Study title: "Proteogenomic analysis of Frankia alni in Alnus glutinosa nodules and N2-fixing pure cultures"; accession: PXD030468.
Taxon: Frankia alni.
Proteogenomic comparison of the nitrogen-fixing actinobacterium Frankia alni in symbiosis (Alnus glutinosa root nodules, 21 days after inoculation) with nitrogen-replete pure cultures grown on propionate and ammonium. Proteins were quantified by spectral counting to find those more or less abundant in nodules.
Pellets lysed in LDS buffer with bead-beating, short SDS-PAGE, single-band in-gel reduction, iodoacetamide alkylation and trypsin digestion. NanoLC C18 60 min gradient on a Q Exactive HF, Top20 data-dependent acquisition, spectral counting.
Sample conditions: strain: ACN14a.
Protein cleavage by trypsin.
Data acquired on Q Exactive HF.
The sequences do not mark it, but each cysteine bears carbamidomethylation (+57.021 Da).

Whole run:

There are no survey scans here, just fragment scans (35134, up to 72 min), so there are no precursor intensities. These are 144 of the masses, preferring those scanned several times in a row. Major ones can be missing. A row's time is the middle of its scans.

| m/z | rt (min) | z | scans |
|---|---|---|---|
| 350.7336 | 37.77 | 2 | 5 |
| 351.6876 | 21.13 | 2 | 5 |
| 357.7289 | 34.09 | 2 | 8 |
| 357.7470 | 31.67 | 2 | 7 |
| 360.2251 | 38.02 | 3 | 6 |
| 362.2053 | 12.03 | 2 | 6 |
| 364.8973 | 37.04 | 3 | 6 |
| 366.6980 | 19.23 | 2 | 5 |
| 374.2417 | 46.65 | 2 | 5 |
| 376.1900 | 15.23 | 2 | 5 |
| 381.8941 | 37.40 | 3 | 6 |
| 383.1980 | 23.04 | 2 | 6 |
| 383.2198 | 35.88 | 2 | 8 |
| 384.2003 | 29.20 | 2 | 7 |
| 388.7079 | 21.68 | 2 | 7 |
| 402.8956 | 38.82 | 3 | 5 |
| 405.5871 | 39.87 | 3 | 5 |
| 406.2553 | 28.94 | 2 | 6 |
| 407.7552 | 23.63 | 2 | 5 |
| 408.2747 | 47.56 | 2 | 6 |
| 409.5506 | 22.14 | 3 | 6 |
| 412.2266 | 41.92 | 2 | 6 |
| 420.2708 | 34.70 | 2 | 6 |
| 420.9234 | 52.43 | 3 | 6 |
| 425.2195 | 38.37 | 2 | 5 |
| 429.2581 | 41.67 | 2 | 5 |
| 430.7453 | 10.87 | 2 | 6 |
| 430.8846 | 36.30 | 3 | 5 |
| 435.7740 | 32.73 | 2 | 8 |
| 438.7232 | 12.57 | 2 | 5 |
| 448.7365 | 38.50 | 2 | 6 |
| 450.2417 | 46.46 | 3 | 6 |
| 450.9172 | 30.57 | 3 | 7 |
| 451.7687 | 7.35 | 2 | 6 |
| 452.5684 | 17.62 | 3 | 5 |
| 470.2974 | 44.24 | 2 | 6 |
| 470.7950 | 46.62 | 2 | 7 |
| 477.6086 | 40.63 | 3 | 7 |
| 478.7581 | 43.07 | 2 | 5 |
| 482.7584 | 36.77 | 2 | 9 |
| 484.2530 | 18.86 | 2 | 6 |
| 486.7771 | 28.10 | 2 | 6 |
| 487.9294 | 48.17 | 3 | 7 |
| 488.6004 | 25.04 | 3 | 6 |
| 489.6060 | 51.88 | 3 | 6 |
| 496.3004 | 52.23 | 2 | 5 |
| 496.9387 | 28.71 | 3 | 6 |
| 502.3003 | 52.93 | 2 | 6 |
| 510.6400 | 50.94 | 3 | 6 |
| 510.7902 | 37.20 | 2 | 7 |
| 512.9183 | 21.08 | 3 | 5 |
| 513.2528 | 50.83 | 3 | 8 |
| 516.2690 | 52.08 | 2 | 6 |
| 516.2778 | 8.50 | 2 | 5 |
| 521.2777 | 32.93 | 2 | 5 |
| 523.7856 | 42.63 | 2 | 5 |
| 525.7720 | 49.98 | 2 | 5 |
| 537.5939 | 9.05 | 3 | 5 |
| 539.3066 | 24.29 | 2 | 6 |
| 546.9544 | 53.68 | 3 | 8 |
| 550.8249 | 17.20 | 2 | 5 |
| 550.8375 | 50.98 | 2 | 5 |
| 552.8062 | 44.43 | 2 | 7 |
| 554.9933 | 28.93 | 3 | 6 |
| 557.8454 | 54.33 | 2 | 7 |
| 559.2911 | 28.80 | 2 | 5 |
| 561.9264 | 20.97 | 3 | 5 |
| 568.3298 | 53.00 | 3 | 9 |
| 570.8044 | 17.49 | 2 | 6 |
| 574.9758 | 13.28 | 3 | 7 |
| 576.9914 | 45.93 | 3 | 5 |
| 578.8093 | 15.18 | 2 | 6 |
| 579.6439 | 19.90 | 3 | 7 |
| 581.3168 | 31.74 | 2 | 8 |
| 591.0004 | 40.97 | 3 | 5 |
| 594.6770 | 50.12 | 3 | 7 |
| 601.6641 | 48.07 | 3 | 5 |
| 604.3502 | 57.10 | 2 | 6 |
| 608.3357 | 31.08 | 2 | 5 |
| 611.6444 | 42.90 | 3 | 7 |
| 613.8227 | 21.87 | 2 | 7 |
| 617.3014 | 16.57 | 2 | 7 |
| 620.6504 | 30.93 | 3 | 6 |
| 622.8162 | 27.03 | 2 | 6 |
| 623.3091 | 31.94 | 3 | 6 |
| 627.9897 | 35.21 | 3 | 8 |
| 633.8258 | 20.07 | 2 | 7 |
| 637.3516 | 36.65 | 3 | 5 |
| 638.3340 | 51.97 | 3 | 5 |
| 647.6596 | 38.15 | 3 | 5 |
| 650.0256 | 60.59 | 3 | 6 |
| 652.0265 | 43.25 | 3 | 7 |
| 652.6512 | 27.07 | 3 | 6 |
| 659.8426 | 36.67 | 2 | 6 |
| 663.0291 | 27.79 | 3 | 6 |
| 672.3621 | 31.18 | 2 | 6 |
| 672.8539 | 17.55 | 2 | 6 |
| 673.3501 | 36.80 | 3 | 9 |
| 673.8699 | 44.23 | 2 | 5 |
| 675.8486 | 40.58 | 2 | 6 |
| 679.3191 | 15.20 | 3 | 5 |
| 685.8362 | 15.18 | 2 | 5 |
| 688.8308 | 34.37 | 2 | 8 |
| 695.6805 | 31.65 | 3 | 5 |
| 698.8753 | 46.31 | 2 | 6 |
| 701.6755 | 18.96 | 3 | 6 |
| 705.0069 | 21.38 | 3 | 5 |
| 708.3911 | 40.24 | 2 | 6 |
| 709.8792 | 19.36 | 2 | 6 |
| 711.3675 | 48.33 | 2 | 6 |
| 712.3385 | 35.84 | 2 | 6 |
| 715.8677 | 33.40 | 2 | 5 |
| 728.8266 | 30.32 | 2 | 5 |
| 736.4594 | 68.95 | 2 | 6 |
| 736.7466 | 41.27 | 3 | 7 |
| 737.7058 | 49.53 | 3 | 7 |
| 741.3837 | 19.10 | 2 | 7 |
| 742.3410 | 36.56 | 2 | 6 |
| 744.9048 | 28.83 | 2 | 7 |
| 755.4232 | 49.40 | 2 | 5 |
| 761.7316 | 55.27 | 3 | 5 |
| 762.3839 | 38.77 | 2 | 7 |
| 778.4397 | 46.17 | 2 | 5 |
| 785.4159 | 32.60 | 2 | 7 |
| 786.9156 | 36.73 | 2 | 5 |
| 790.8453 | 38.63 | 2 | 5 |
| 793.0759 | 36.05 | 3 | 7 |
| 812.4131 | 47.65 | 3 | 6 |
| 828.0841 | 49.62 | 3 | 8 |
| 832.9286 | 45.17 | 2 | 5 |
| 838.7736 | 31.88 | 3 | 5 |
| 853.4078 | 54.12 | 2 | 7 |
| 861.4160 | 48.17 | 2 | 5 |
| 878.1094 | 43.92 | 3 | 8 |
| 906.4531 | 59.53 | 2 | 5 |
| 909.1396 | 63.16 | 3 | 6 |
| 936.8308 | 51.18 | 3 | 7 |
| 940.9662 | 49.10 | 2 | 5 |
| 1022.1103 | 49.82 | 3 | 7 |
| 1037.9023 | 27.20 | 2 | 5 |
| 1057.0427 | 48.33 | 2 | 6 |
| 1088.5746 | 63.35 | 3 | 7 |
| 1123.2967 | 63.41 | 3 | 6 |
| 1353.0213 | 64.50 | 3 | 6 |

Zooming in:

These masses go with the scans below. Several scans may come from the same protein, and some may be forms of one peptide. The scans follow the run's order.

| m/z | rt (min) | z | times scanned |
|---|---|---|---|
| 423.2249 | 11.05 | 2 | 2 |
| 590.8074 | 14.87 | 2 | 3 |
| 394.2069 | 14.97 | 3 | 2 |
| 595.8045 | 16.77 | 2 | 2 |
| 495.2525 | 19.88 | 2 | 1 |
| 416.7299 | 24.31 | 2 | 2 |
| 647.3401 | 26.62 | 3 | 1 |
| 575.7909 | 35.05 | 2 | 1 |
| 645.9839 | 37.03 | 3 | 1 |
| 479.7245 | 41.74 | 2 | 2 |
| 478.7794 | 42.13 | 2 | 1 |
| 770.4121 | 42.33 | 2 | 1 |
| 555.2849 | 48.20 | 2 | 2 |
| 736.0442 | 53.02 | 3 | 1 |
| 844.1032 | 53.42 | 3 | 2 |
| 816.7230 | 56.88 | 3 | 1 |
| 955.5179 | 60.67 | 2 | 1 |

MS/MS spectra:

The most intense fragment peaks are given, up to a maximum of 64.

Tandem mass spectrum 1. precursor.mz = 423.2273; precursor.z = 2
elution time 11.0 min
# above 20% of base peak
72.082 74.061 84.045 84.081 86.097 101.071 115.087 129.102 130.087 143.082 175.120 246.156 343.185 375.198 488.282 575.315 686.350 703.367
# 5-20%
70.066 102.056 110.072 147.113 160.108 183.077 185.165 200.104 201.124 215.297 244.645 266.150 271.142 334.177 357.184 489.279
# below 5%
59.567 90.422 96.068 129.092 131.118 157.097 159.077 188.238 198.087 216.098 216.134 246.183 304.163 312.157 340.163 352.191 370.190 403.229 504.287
Explained peaks: 84.045 -> imm(E-H2O), 86.097 -> imm(L/I), 101.071 -> imm(Q), 102.056 -> imm(E), 115.087 -> a2, 143.082 -> b2, 175.120 -> y1, 198.087 -> int(QS-H2O), 200.104 -> int(AQ), 201.124 -> int(SL), 216.098 -> int(QS), 244.645 -> y4++, 246.156 -> y2, 271.142 -> b3, 340.163 -> b4-H2O, 343.185 -> y6-H2O++, 352.191 -> y6++, 357.184 -> y3-H2O, 375.198 -> y3, 488.282 -> y4, 575.315 -> y5, 686.350 -> y6-NH3, 703.367 -> y6
Top hit: AAQSLEAR
Est. probability: 99%
From: Sugar-phosphate dehydrogenase (FRAAL4438, Q0RHE9)

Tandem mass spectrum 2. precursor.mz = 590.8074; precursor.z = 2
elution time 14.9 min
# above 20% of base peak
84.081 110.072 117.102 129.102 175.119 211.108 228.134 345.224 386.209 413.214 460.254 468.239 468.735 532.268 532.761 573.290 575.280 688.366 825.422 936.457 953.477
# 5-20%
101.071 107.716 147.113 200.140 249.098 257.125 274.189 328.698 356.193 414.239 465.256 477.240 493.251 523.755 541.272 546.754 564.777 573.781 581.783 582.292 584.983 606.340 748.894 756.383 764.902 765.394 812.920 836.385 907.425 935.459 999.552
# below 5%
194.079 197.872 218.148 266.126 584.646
Explained peaks: 101.071 -> imm(Q), 110.072 -> imm(H), 175.119 -> y1, 200.140 -> a2, 211.108 -> b2-NH3, 228.134 -> b2, 257.125 -> int(QQ), 266.126 -> int(QH), 274.189 -> y2, 345.224 -> y3, 356.193 -> b3, 413.214 -> y7++, 460.254 -> y4, 465.256 -> a4, 468.239 -> y8-H2O++, 468.735 -> y8-NH3++, 477.240 -> y8++, 493.251 -> b4, 532.268 -> y9-H2O++, 532.761 -> y9-NH3++, 541.272 -> y9++, 575.280 -> y5, 582.292 -> prec-NH3++, 606.340 -> b5, 688.366 -> y6, 825.422 -> y7, 836.385 -> b7, 907.425 -> b8, 935.459 -> y8-H2O, 936.457 -> y8-NH3, 953.477 -> y8
Top hit: VQQHLDDAVR
Est. probability: 99%
From: Sugar-phosphate dehydrogenase (FRAAL4438, Q0RHE9)

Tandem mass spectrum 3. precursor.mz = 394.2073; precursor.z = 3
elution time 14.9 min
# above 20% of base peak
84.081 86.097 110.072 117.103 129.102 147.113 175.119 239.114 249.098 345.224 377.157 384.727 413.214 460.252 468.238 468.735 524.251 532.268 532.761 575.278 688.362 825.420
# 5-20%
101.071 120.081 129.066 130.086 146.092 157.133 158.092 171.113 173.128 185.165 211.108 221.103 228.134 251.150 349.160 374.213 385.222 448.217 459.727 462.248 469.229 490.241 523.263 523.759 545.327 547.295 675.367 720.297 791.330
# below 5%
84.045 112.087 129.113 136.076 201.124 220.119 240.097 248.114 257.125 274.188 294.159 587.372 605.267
Same neutral mass as scan 2, at another charge and at about the same time. Recurring here: that scan's y1, y2, y3, y4, y5, y6, y7 and y7++.
Explained peaks: 84.045 -> imm(Q-NH3), 86.097 -> imm(L/I), 101.071 -> imm(Q), 110.072 -> imm(H), 112.087 -> imm(R-NH3), 129.113 -> imm(R), 158.092 -> y1-NH3, 171.113 -> int(AV), 175.119 -> y1, 211.108 -> b2-NH3, 228.134 -> b2, 251.150 -> int(HL), 257.125 -> int(QQ), 274.188 -> y2, 345.224 -> y3, 413.214 -> y7++, 460.252 -> y4, 468.238 -> y8-H2O++, 468.735 -> y8-NH3++, 532.268 -> y9-H2O++, 532.761 -> y9-NH3++, 575.278 -> y5, 688.362 -> y6, 825.420 -> y7
Top hit: VQQHLDDAVR
Est. probability: 99%
From: Sugar-phosphate dehydrogenase (FRAAL4438, Q0RHE9)

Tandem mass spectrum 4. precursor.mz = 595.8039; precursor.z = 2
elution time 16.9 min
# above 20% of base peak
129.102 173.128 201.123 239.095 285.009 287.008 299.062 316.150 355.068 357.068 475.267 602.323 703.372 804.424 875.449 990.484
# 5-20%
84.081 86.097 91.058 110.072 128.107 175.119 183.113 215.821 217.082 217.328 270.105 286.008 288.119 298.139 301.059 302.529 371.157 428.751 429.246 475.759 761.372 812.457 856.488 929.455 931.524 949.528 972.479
Explained peaks: 173.128 -> a2, 175.119 -> y1, 183.113 -> b2-H2O, 201.123 -> b2, 217.082 -> int(TD), 288.119 -> int(TDA), 298.139 -> b3-H2O, 316.150 -> b3, 602.323 -> y6, 703.372 -> y7, 804.424 -> y8, 875.449 -> y9, 972.479 -> y10-H2O, 990.484 -> y10
Top hit: VTDATTGAEVAR
Est. probability: 99%
From: Tellurium resistance protein (FRAAL5064, Q0RFN7)

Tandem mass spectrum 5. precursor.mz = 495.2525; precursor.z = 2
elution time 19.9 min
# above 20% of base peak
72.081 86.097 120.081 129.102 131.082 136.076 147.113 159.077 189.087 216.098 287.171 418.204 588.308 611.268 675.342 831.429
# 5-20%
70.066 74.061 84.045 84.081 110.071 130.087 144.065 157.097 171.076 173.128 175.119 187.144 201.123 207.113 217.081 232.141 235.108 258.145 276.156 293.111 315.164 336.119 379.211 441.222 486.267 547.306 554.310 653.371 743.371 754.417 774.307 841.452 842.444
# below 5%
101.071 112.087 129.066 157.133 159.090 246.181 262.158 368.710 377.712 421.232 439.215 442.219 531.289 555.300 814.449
Explained peaks: 72.081 -> imm(V), 84.045 -> imm(E-H2O), 86.097 -> imm(L/I), 101.071 -> int(AG-CO), 112.087 -> imm(R-NH3), 129.066 -> int(AG), 129.102 -> int(GV-CO), 131.082 -> a2, 157.097 -> int(GV), 159.077 -> b2, 175.119 -> y1, 216.098 -> b3, 232.141 -> y2, 258.145 -> int(SGL), 287.171 -> a4, 315.164 -> b4, 418.204 -> y4, 531.289 -> y5, 588.308 -> y6, 675.342 -> y7, 831.429 -> y9
Top hit: SAGVSGLGEGR
Est. probability: 99%
From: Sugar-phosphate dehydrogenase (FRAAL4438, Q0RHE9)

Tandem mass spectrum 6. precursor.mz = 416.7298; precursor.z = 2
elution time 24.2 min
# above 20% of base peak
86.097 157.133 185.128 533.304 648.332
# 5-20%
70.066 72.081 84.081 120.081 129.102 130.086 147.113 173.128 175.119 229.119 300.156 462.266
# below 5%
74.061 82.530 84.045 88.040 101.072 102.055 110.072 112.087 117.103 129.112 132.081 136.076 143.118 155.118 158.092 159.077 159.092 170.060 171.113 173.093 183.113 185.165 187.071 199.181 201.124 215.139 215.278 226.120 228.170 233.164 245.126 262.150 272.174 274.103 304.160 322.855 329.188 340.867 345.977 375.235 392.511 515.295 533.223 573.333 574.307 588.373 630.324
Explained peaks: 86.097 -> imm(L/I), 88.040 -> imm(D), 112.087 -> imm(R-NH3), 129.112 -> imm(R), 157.133 -> a2, 158.092 -> y1-NH3, 159.077 -> int(AS), 173.128 -> int(SL-CO), 175.119 -> y1, 183.113 -> int(SL-H2O), 185.128 -> b2, 187.071 -> int(DA), 201.124 -> int(SL), 229.119 -> int(LD), 245.126 -> y2-NH3, 262.150 -> y2, 274.103 -> int(DAS), 300.156 -> b3, 375.235 -> y3, 462.266 -> y4, 515.295 -> y5-H2O, 533.304 -> y5, 630.324 -> y6-H2O, 648.332 -> y6
Top hit: ALDASLSR
Est. probability: 99%
From: Sugar-phosphate dehydrogenase (FRAAL4438, Q0RHE9)

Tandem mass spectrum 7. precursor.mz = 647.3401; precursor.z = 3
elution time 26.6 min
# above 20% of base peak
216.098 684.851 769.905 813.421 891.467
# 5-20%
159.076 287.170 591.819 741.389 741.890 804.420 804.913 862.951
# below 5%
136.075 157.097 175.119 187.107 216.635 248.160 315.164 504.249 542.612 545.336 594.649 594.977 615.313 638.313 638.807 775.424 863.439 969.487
Relative to scan 5, this peptide measures about 950.51 Da heavier. Shared peaks include scan 5's b2, b3, b4 and y1.
Explained peaks: 157.097 -> int(GV), 159.076 -> b2, 175.119 -> y1, 187.107 -> int(VS), 216.098 -> b3, 287.170 -> a4, 315.164 -> b4, 545.336 -> y5, 591.819 -> y11++, 594.649 -> y18+++, 684.851 -> y13++, 741.389 -> y14++, 741.890 -> y14++ 13C, 769.905 -> y15++, 775.424 -> y7, 804.420 -> y16-H2O++, 804.913 -> y16-NH3++, 813.421 -> y16++, 862.951 -> y17++, 891.467 -> y18++
Top hit: SAGVSGLGEGRGHTESIIGR
Est. probability: 90%
From: Sugar-phosphate dehydrogenase (FRAAL4438, Q0RHE9)

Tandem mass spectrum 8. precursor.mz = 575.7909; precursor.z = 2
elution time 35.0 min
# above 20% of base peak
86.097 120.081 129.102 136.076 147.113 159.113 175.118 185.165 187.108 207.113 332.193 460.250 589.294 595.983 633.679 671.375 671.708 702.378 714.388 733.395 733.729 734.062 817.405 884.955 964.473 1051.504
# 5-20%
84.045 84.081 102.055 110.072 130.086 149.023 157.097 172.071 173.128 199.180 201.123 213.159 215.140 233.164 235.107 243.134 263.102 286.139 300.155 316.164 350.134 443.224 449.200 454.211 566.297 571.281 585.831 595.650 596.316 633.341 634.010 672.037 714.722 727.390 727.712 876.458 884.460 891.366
Explained peaks: 84.045 -> imm(E-H2O), 84.081 -> imm(K-NH3), 86.097 -> imm(L/I), 102.055 -> imm(E), 120.081 -> imm(F), 129.102 -> y1-H2O, 130.086 -> y1-NH3, 147.113 -> y1, 159.113 -> a2, 187.108 -> b2, 207.113 -> int(SF-CO), 215.140 -> int(IE-CO), 235.107 -> int(SF), 243.134 -> int(IE), 263.102 -> int(FD), 316.164 -> b3-H2O, 332.193 -> y3, 350.134 -> int(SFD), 443.224 -> y4-NH3, 449.200 -> b4, 460.250 -> y4, 571.281 -> y5-H2O, 589.294 -> y5, 702.378 -> y6, 817.405 -> y7, 964.473 -> y8, 1051.504 -> y9
Top hit: VSFDIEQGQK
Est. probability: 99%
From: Major cold shock protein 7.4, transcription antiterminator of hns, ssDNA-binding property (cspA, Q0REX3)

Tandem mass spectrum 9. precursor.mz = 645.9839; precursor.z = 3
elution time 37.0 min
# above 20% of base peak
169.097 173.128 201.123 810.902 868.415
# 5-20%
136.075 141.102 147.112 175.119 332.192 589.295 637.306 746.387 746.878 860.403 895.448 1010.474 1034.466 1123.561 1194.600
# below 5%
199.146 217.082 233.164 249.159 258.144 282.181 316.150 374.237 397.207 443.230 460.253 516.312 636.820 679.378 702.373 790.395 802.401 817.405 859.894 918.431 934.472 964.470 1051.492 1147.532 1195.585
Relative to scan 8, this peptide measures about 785.36 Da heavier. The peaks in common include that scan's y1, y3, y4, y5, y6, y7, y8 and y9.
Explained peaks: 147.112 -> y1, 173.128 -> a2, 201.123 -> b2, 258.144 -> y2-NH3, 316.150 -> b3, 332.192 -> y3, 443.230 -> b8++, 460.253 -> y4, 589.295 -> y5, 702.373 -> y6, 746.387 -> y13++, 810.902 -> y14++, 817.405 -> y7, 859.894 -> y15-NH3++, 860.403 -> y15-NH3++ 13C, 868.415 -> y15++, 964.470 -> y8, 1034.466 -> y9-NH3, 1051.492 -> y9
Top hit: SLDEGQRVSFDIEQGQK
Est. probability: 99%
From: Major cold shock protein 7.4, transcription antiterminator of hns, ssDNA-binding property (cspA, Q0REX3)

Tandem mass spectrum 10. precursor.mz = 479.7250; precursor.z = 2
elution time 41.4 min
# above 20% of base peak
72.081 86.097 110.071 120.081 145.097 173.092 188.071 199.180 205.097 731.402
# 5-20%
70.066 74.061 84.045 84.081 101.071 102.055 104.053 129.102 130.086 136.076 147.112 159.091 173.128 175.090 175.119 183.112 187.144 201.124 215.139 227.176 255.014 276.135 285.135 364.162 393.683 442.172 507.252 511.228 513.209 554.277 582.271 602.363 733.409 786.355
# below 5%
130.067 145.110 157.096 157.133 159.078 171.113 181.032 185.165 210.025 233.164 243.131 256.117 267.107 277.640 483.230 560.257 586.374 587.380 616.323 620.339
Explained peaks: 70.066 -> imm(P), 74.061 -> a1, 84.045 -> imm(E-H2O), 102.055 -> imm(E), 110.071 -> imm(H), 120.081 -> imm(F), 145.097 -> a2, 159.091 -> imm(W), 173.092 -> b2, 205.097 -> y1, 276.135 -> y2, 364.162 -> int(PEH), 393.683 -> y6++, 511.228 -> int(PEHF), 560.257 -> y4, 582.271 -> int(PEHFA), 786.355 -> y6
Top hit: TAPEHFAW
Est. probability: 90%
From: Sugar-phosphate dehydrogenase (FRAAL4438, Q0RHE9)

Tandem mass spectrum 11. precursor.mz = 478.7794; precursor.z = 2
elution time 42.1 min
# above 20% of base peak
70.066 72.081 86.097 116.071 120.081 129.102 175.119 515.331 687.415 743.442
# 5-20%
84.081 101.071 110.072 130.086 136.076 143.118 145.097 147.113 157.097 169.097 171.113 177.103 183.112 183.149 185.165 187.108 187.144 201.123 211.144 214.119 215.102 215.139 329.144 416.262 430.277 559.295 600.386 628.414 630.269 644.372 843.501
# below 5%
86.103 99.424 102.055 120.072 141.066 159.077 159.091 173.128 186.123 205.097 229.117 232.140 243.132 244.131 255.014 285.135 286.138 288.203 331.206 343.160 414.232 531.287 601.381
Explained peaks: 72.081 -> imm(V), 86.097 -> imm(L/I), 101.071 -> imm(Q), 175.119 -> y1, 186.123 -> a3, 214.119 -> b3, 288.203 -> y2, 329.144 -> b4, 416.262 -> y3, 515.331 -> y4, 628.414 -> y5, 743.442 -> y6
Top hit: GGVDLVQLR
Est. probability: 99%
From: Thiamine-phosphate synthase (thiE, Q0RFM7)
Likely interfering peptide: LGVSGIVGVR (2+, m/z 478.80): 171.113 -> b2, 414.232 -> b5, 430.277 -> y4, 600.386 -> y6, 687.415 -> y7, 843.501 -> y9

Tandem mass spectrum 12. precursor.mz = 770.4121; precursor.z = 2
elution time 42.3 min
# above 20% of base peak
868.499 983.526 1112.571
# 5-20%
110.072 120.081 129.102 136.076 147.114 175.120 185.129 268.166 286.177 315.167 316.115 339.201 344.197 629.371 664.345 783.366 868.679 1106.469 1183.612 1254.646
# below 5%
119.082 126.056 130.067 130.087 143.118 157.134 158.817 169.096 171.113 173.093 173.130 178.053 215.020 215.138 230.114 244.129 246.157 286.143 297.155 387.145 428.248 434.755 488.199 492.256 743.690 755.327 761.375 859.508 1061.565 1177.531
Explained peaks: 157.134 -> a2, 169.096 -> int(PA), 173.093 -> int(TA), 175.120 -> y1, 185.129 -> b2, 215.138 -> int(LT), 244.129 -> int(TAA), 246.157 -> y2, 268.166 -> b3-H2O, 286.177 -> b3, 297.155 -> int(PAAG), 316.115 -> int(AED), 339.201 -> b4-H2O, 428.248 -> b5, 434.755 -> y10++, 629.371 -> y7, 868.499 -> y10, 983.526 -> y11, 1112.571 -> y12, 1183.612 -> y13, 1254.646 -> y14
Top hit: ALTAAEDPAAGAAALAR
Est. probability: 99%
From: Thiamine-phosphate synthase (thiE, Q0RFM7)

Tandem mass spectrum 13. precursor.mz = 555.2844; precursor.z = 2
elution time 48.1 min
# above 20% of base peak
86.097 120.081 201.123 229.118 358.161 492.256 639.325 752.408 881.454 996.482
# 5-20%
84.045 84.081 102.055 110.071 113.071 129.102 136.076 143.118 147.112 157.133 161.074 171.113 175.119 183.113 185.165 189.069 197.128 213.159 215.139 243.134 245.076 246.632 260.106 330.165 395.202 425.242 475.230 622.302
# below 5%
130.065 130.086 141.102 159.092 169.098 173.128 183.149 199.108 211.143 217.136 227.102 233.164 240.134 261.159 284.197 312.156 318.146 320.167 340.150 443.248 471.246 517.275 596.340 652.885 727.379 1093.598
Explained peaks: 84.045 -> imm(E-H2O), 86.097 -> imm(L/I), 102.055 -> imm(E), 120.081 -> imm(F), 136.076 -> imm(Y), 175.119 -> y1, 201.123 -> a2, 215.139 -> int(EI-CO), 229.118 -> b2, 233.164 -> int(IF-CO), 243.134 -> int(EI), 245.076 -> int(DE), 246.632 -> y4++, 261.159 -> int(IF), 318.146 -> int(PGY), 320.167 -> y5++, 330.165 -> a3, 340.150 -> b3-H2O, 358.161 -> b3, 395.202 -> y3, 443.248 -> a4, 471.246 -> b4, 475.230 -> y4-NH3, 492.256 -> y4, 622.302 -> y5-NH3, 639.325 -> y5, 752.408 -> y6, 881.454 -> y7, 996.482 -> y8
Top hit: LDEIFPGYR
Est. probability: 99%
From: Sugar-phosphate dehydrogenase (FRAAL4438, Q0RHE9)

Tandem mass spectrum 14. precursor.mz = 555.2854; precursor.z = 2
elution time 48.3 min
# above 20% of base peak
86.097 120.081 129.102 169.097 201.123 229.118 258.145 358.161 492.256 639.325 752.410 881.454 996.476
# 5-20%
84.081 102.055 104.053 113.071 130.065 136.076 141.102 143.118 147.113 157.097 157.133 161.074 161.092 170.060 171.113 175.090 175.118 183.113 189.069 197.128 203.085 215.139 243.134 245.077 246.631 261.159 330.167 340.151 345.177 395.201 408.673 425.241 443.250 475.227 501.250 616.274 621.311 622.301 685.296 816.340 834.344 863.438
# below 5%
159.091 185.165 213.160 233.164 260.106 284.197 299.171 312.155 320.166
Same precursor as scan 13 and at about the same time. Recurring here: scan 13's y3, y4, y4++, y5, y5++, y6, y7 and y8.
Explained peaks: 86.097 -> imm(L/I), 102.055 -> imm(E), 120.081 -> imm(F), 136.076 -> imm(Y), 175.118 -> y1, 201.123 -> a2, 215.139 -> int(EI-CO), 229.118 -> b2, 233.164 -> int(IF-CO), 243.134 -> int(EI), 245.077 -> int(DE), 246.631 -> y4++, 261.159 -> int(IF), 320.166 -> y5++, 330.167 -> a3, 340.151 -> b3-H2O, 358.161 -> b3, 395.201 -> y3, 475.227 -> y4-NH3, 492.256 -> y4, 622.301 -> y5-NH3, 639.325 -> y5, 752.410 -> y6, 863.438 -> y7-H2O, 881.454 -> y7, 996.476 -> y8
Top hit: LDEIFPGYR
Est. probability: 99%
From: Sugar-phosphate dehydrogenase (FRAAL4438, Q0RHE9)

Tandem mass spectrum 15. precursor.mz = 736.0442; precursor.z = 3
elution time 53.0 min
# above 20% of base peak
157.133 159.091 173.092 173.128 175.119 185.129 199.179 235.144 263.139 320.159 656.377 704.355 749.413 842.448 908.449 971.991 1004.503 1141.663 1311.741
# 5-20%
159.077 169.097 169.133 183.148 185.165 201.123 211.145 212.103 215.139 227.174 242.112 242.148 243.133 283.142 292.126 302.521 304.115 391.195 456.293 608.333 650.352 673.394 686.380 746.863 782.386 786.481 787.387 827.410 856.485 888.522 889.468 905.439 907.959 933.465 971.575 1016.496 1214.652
Explained peaks: 157.133 -> int(AL-CO), 159.077 -> int(SA), 159.091 -> imm(W), 173.128 -> int(LS-CO), 175.119 -> y1, 185.129 -> int(AL), 201.123 -> int(LS), 212.103 -> int(PN), 235.144 -> a2, 263.139 -> b2, 292.126 -> int(YGA), 320.159 -> b3, 391.195 -> b4, 656.377 -> y12++, 673.394 -> y6, 749.413 -> y13++, 786.481 -> y7, 842.448 -> y15++, 907.959 -> y16++, 971.991 -> y18++, 1311.741 -> y12
Top hit: VYGAMGEWPNEGKLSALNIR via the M+1 peak
Est. probability: 90%
From: Sugar-phosphate dehydrogenase (FRAAL4438, Q0RHE9)

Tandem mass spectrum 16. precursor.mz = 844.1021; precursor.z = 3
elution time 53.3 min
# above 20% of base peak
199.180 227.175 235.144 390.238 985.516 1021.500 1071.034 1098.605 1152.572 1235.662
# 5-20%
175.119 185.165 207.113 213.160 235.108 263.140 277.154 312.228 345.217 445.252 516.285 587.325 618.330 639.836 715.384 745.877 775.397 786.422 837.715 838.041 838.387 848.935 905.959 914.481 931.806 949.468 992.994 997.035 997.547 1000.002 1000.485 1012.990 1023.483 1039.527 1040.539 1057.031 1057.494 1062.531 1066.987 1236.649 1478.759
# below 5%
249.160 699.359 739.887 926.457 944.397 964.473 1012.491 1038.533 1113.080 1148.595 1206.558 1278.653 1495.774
Explained peaks: 175.119 -> y1, 199.180 -> a2, 227.175 -> b2, 235.144 -> int(YV-CO), 249.160 -> int(LY-CO), 263.140 -> int(YV), 277.154 -> int(LY), 390.238 -> b3, 445.252 -> y4, 516.285 -> y5, 587.325 -> y6, 618.330 -> y12++, 715.384 -> y7, 739.887 -> y14++, 775.397 -> y15++, 786.422 -> y8, 848.935 -> y16++, 905.959 -> y17++, 914.481 -> y9, 949.468 -> y18++, 964.473 -> b9-NH3, 985.516 -> y10, 992.994 -> y19++, 1012.491 -> y20-H2O++, 1012.990 -> y20-NH3++, 1021.500 -> y20++, 1062.531 -> y21-NH3++, 1071.034 -> y21++, 1098.605 -> y11, 1152.572 -> y22++, 1235.662 -> y12, 1478.759 -> y14
Top hit: ILYVGSSNFAGWHIAQAQAAAAQR
Est. probability: 99%
From: Sugar-phosphate dehydrogenase (FRAAL4438, Q0RHE9)

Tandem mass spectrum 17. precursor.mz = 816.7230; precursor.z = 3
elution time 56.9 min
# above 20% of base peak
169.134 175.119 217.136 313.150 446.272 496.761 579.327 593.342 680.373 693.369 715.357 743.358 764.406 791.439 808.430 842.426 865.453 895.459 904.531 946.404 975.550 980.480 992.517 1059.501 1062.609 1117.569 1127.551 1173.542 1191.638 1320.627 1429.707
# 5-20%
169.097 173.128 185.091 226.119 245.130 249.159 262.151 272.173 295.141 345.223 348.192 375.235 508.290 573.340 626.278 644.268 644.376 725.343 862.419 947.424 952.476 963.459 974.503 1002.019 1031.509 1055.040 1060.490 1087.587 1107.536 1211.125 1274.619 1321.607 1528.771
Explained peaks: 175.119 -> y1, 217.136 -> a2, 245.130 -> b2, 345.223 -> y3, 508.290 -> y4, 579.327 -> y5, 693.369 -> y6, 725.343 -> b13-H2O++, 764.406 -> y7, 865.453 -> y8, 946.404 -> b9, 963.459 -> y9-NH3, 980.480 -> y9, 1059.501 -> b10, 1127.551 -> y10, 1173.542 -> b11, 1274.619 -> y11, 1320.627 -> b12
Top hit: IMESAHGYGINFFDTANAYGLR via the M+1 peak
Est. probability: 99%
From: Sugar-phosphate dehydrogenase (FRAAL4438, Q0RHE9)

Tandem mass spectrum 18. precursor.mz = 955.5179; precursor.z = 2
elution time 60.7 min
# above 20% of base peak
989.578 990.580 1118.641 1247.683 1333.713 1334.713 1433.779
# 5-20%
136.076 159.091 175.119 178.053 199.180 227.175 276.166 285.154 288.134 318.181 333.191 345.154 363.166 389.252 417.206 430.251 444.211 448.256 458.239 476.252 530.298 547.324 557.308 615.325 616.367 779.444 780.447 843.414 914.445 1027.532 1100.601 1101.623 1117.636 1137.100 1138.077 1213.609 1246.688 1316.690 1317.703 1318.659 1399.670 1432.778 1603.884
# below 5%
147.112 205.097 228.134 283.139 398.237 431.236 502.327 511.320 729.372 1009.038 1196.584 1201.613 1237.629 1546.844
Explained peaks: 136.076 -> imm(Y), 175.119 -> y1, 276.166 -> y2, 288.134 -> b3-H2O, 318.181 -> int(FGL), 345.154 -> b4-H2O, 363.166 -> b4, 389.252 -> y3, 444.211 -> int(VSEQ), 448.256 -> a5, 458.239 -> b5-H2O, 476.252 -> b5, 502.327 -> y4, 557.308 -> b6-H2O, 615.325 -> y10-NH3++, 616.367 -> y5, 779.444 -> y6, 780.447 -> y6 13C, 989.578 -> y8, 990.580 -> y8 13C, 1100.601 -> y9-NH3, 1117.636 -> y9, 1118.641 -> y9 13C, 1246.688 -> y10, 1247.683 -> y10 13C, 1316.690 -> y11-NH3, 1317.703 -> y11-NH3 13C, 1333.713 -> y11, 1334.713 -> y11 13C, 1432.778 -> y12, 1433.779 -> y12 13C
Top hit: GTFGLVSEQPIYNLLTR via the M+2 peak
Est. probability: 99%
From: Sugar-phosphate dehydrogenase (FRAAL4438, Q0RHE9)

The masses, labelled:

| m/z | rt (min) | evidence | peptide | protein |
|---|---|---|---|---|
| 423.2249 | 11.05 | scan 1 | AAQSLEAR | Sugar-phosphate dehydrogenase (Q0RHE9) |
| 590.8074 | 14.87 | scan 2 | VQQHLDDAVR | Sugar-phosphate dehydrogenase (Q0RHE9) |
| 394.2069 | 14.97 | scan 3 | VQQHLDDAVR | Sugar-phosphate dehydrogenase (Q0RHE9) |
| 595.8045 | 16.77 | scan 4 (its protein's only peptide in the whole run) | VTDATTGAEVAR | Tellurium resistance protein (Q0RFN7) (rests on one peptide) |
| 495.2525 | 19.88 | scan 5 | SAGVSGLGEGR | Sugar-phosphate dehydrogenase (Q0RHE9) |
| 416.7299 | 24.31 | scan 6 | ALDASLSR | Sugar-phosphate dehydrogenase (Q0RHE9) |
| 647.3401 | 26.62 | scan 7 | SAGVSGLGEGRGHTESIIGR | Sugar-phosphate dehydrogenase (Q0RHE9) |
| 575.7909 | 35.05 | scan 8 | VSFDIEQGQK | cspA |
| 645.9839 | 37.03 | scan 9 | SLDEGQRVSFDIEQGQK | cspA |
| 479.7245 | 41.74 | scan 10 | TAPEHFAW | Sugar-phosphate dehydrogenase (Q0RHE9) |
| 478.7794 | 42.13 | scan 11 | GGVDLVQLR | thiE |
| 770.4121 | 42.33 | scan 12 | ALTAAEDPAAGAAALAR | thiE |
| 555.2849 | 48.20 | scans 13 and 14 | LDEIFPGYR | Sugar-phosphate dehydrogenase (Q0RHE9) |
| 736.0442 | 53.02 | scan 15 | VYGAMGEWPNEGKLSALNIR via the M+1 peak | Sugar-phosphate dehydrogenase (Q0RHE9) |
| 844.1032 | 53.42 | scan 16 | ILYVGSSNFAGWHIAQAQAAAAQR | Sugar-phosphate dehydrogenase (Q0RHE9) |
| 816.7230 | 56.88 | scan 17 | IMESAHGYGINFFDTANAYGLR via the M+1 peak | Sugar-phosphate dehydrogenase (Q0RHE9) |
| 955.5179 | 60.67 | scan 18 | GTFGLVSEQPIYNLLTR via the M+2 peak | Sugar-phosphate dehydrogenase (Q0RHE9) |

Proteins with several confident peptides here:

- Scans 1, 2, 3, 5, 6, 7, 10, 13, 14, 15, 16, 17 and 18: 11 peptides of Sugar-phosphate dehydrogenase (FRAAL4438, Q0RHE9). These scans cover residues 35-76, 94-113, 115-122, 158-198, 244-251, 292-301 and 315-331 of its 331 residues.
- Scans 8 and 9: 2 peptides of Major cold shock protein 7.4, transcription antiterminator of hns, ssDNA-binding property (cspA, Q0REX3). These scans cover residues 36-52 of its 63 residues.
- Scans 11 and 12: 2 peptides of Thiamine-phosphate synthase (thiE, Q0RFM7). These scans cover residues 38-46 and 200-216 of its 221 residues.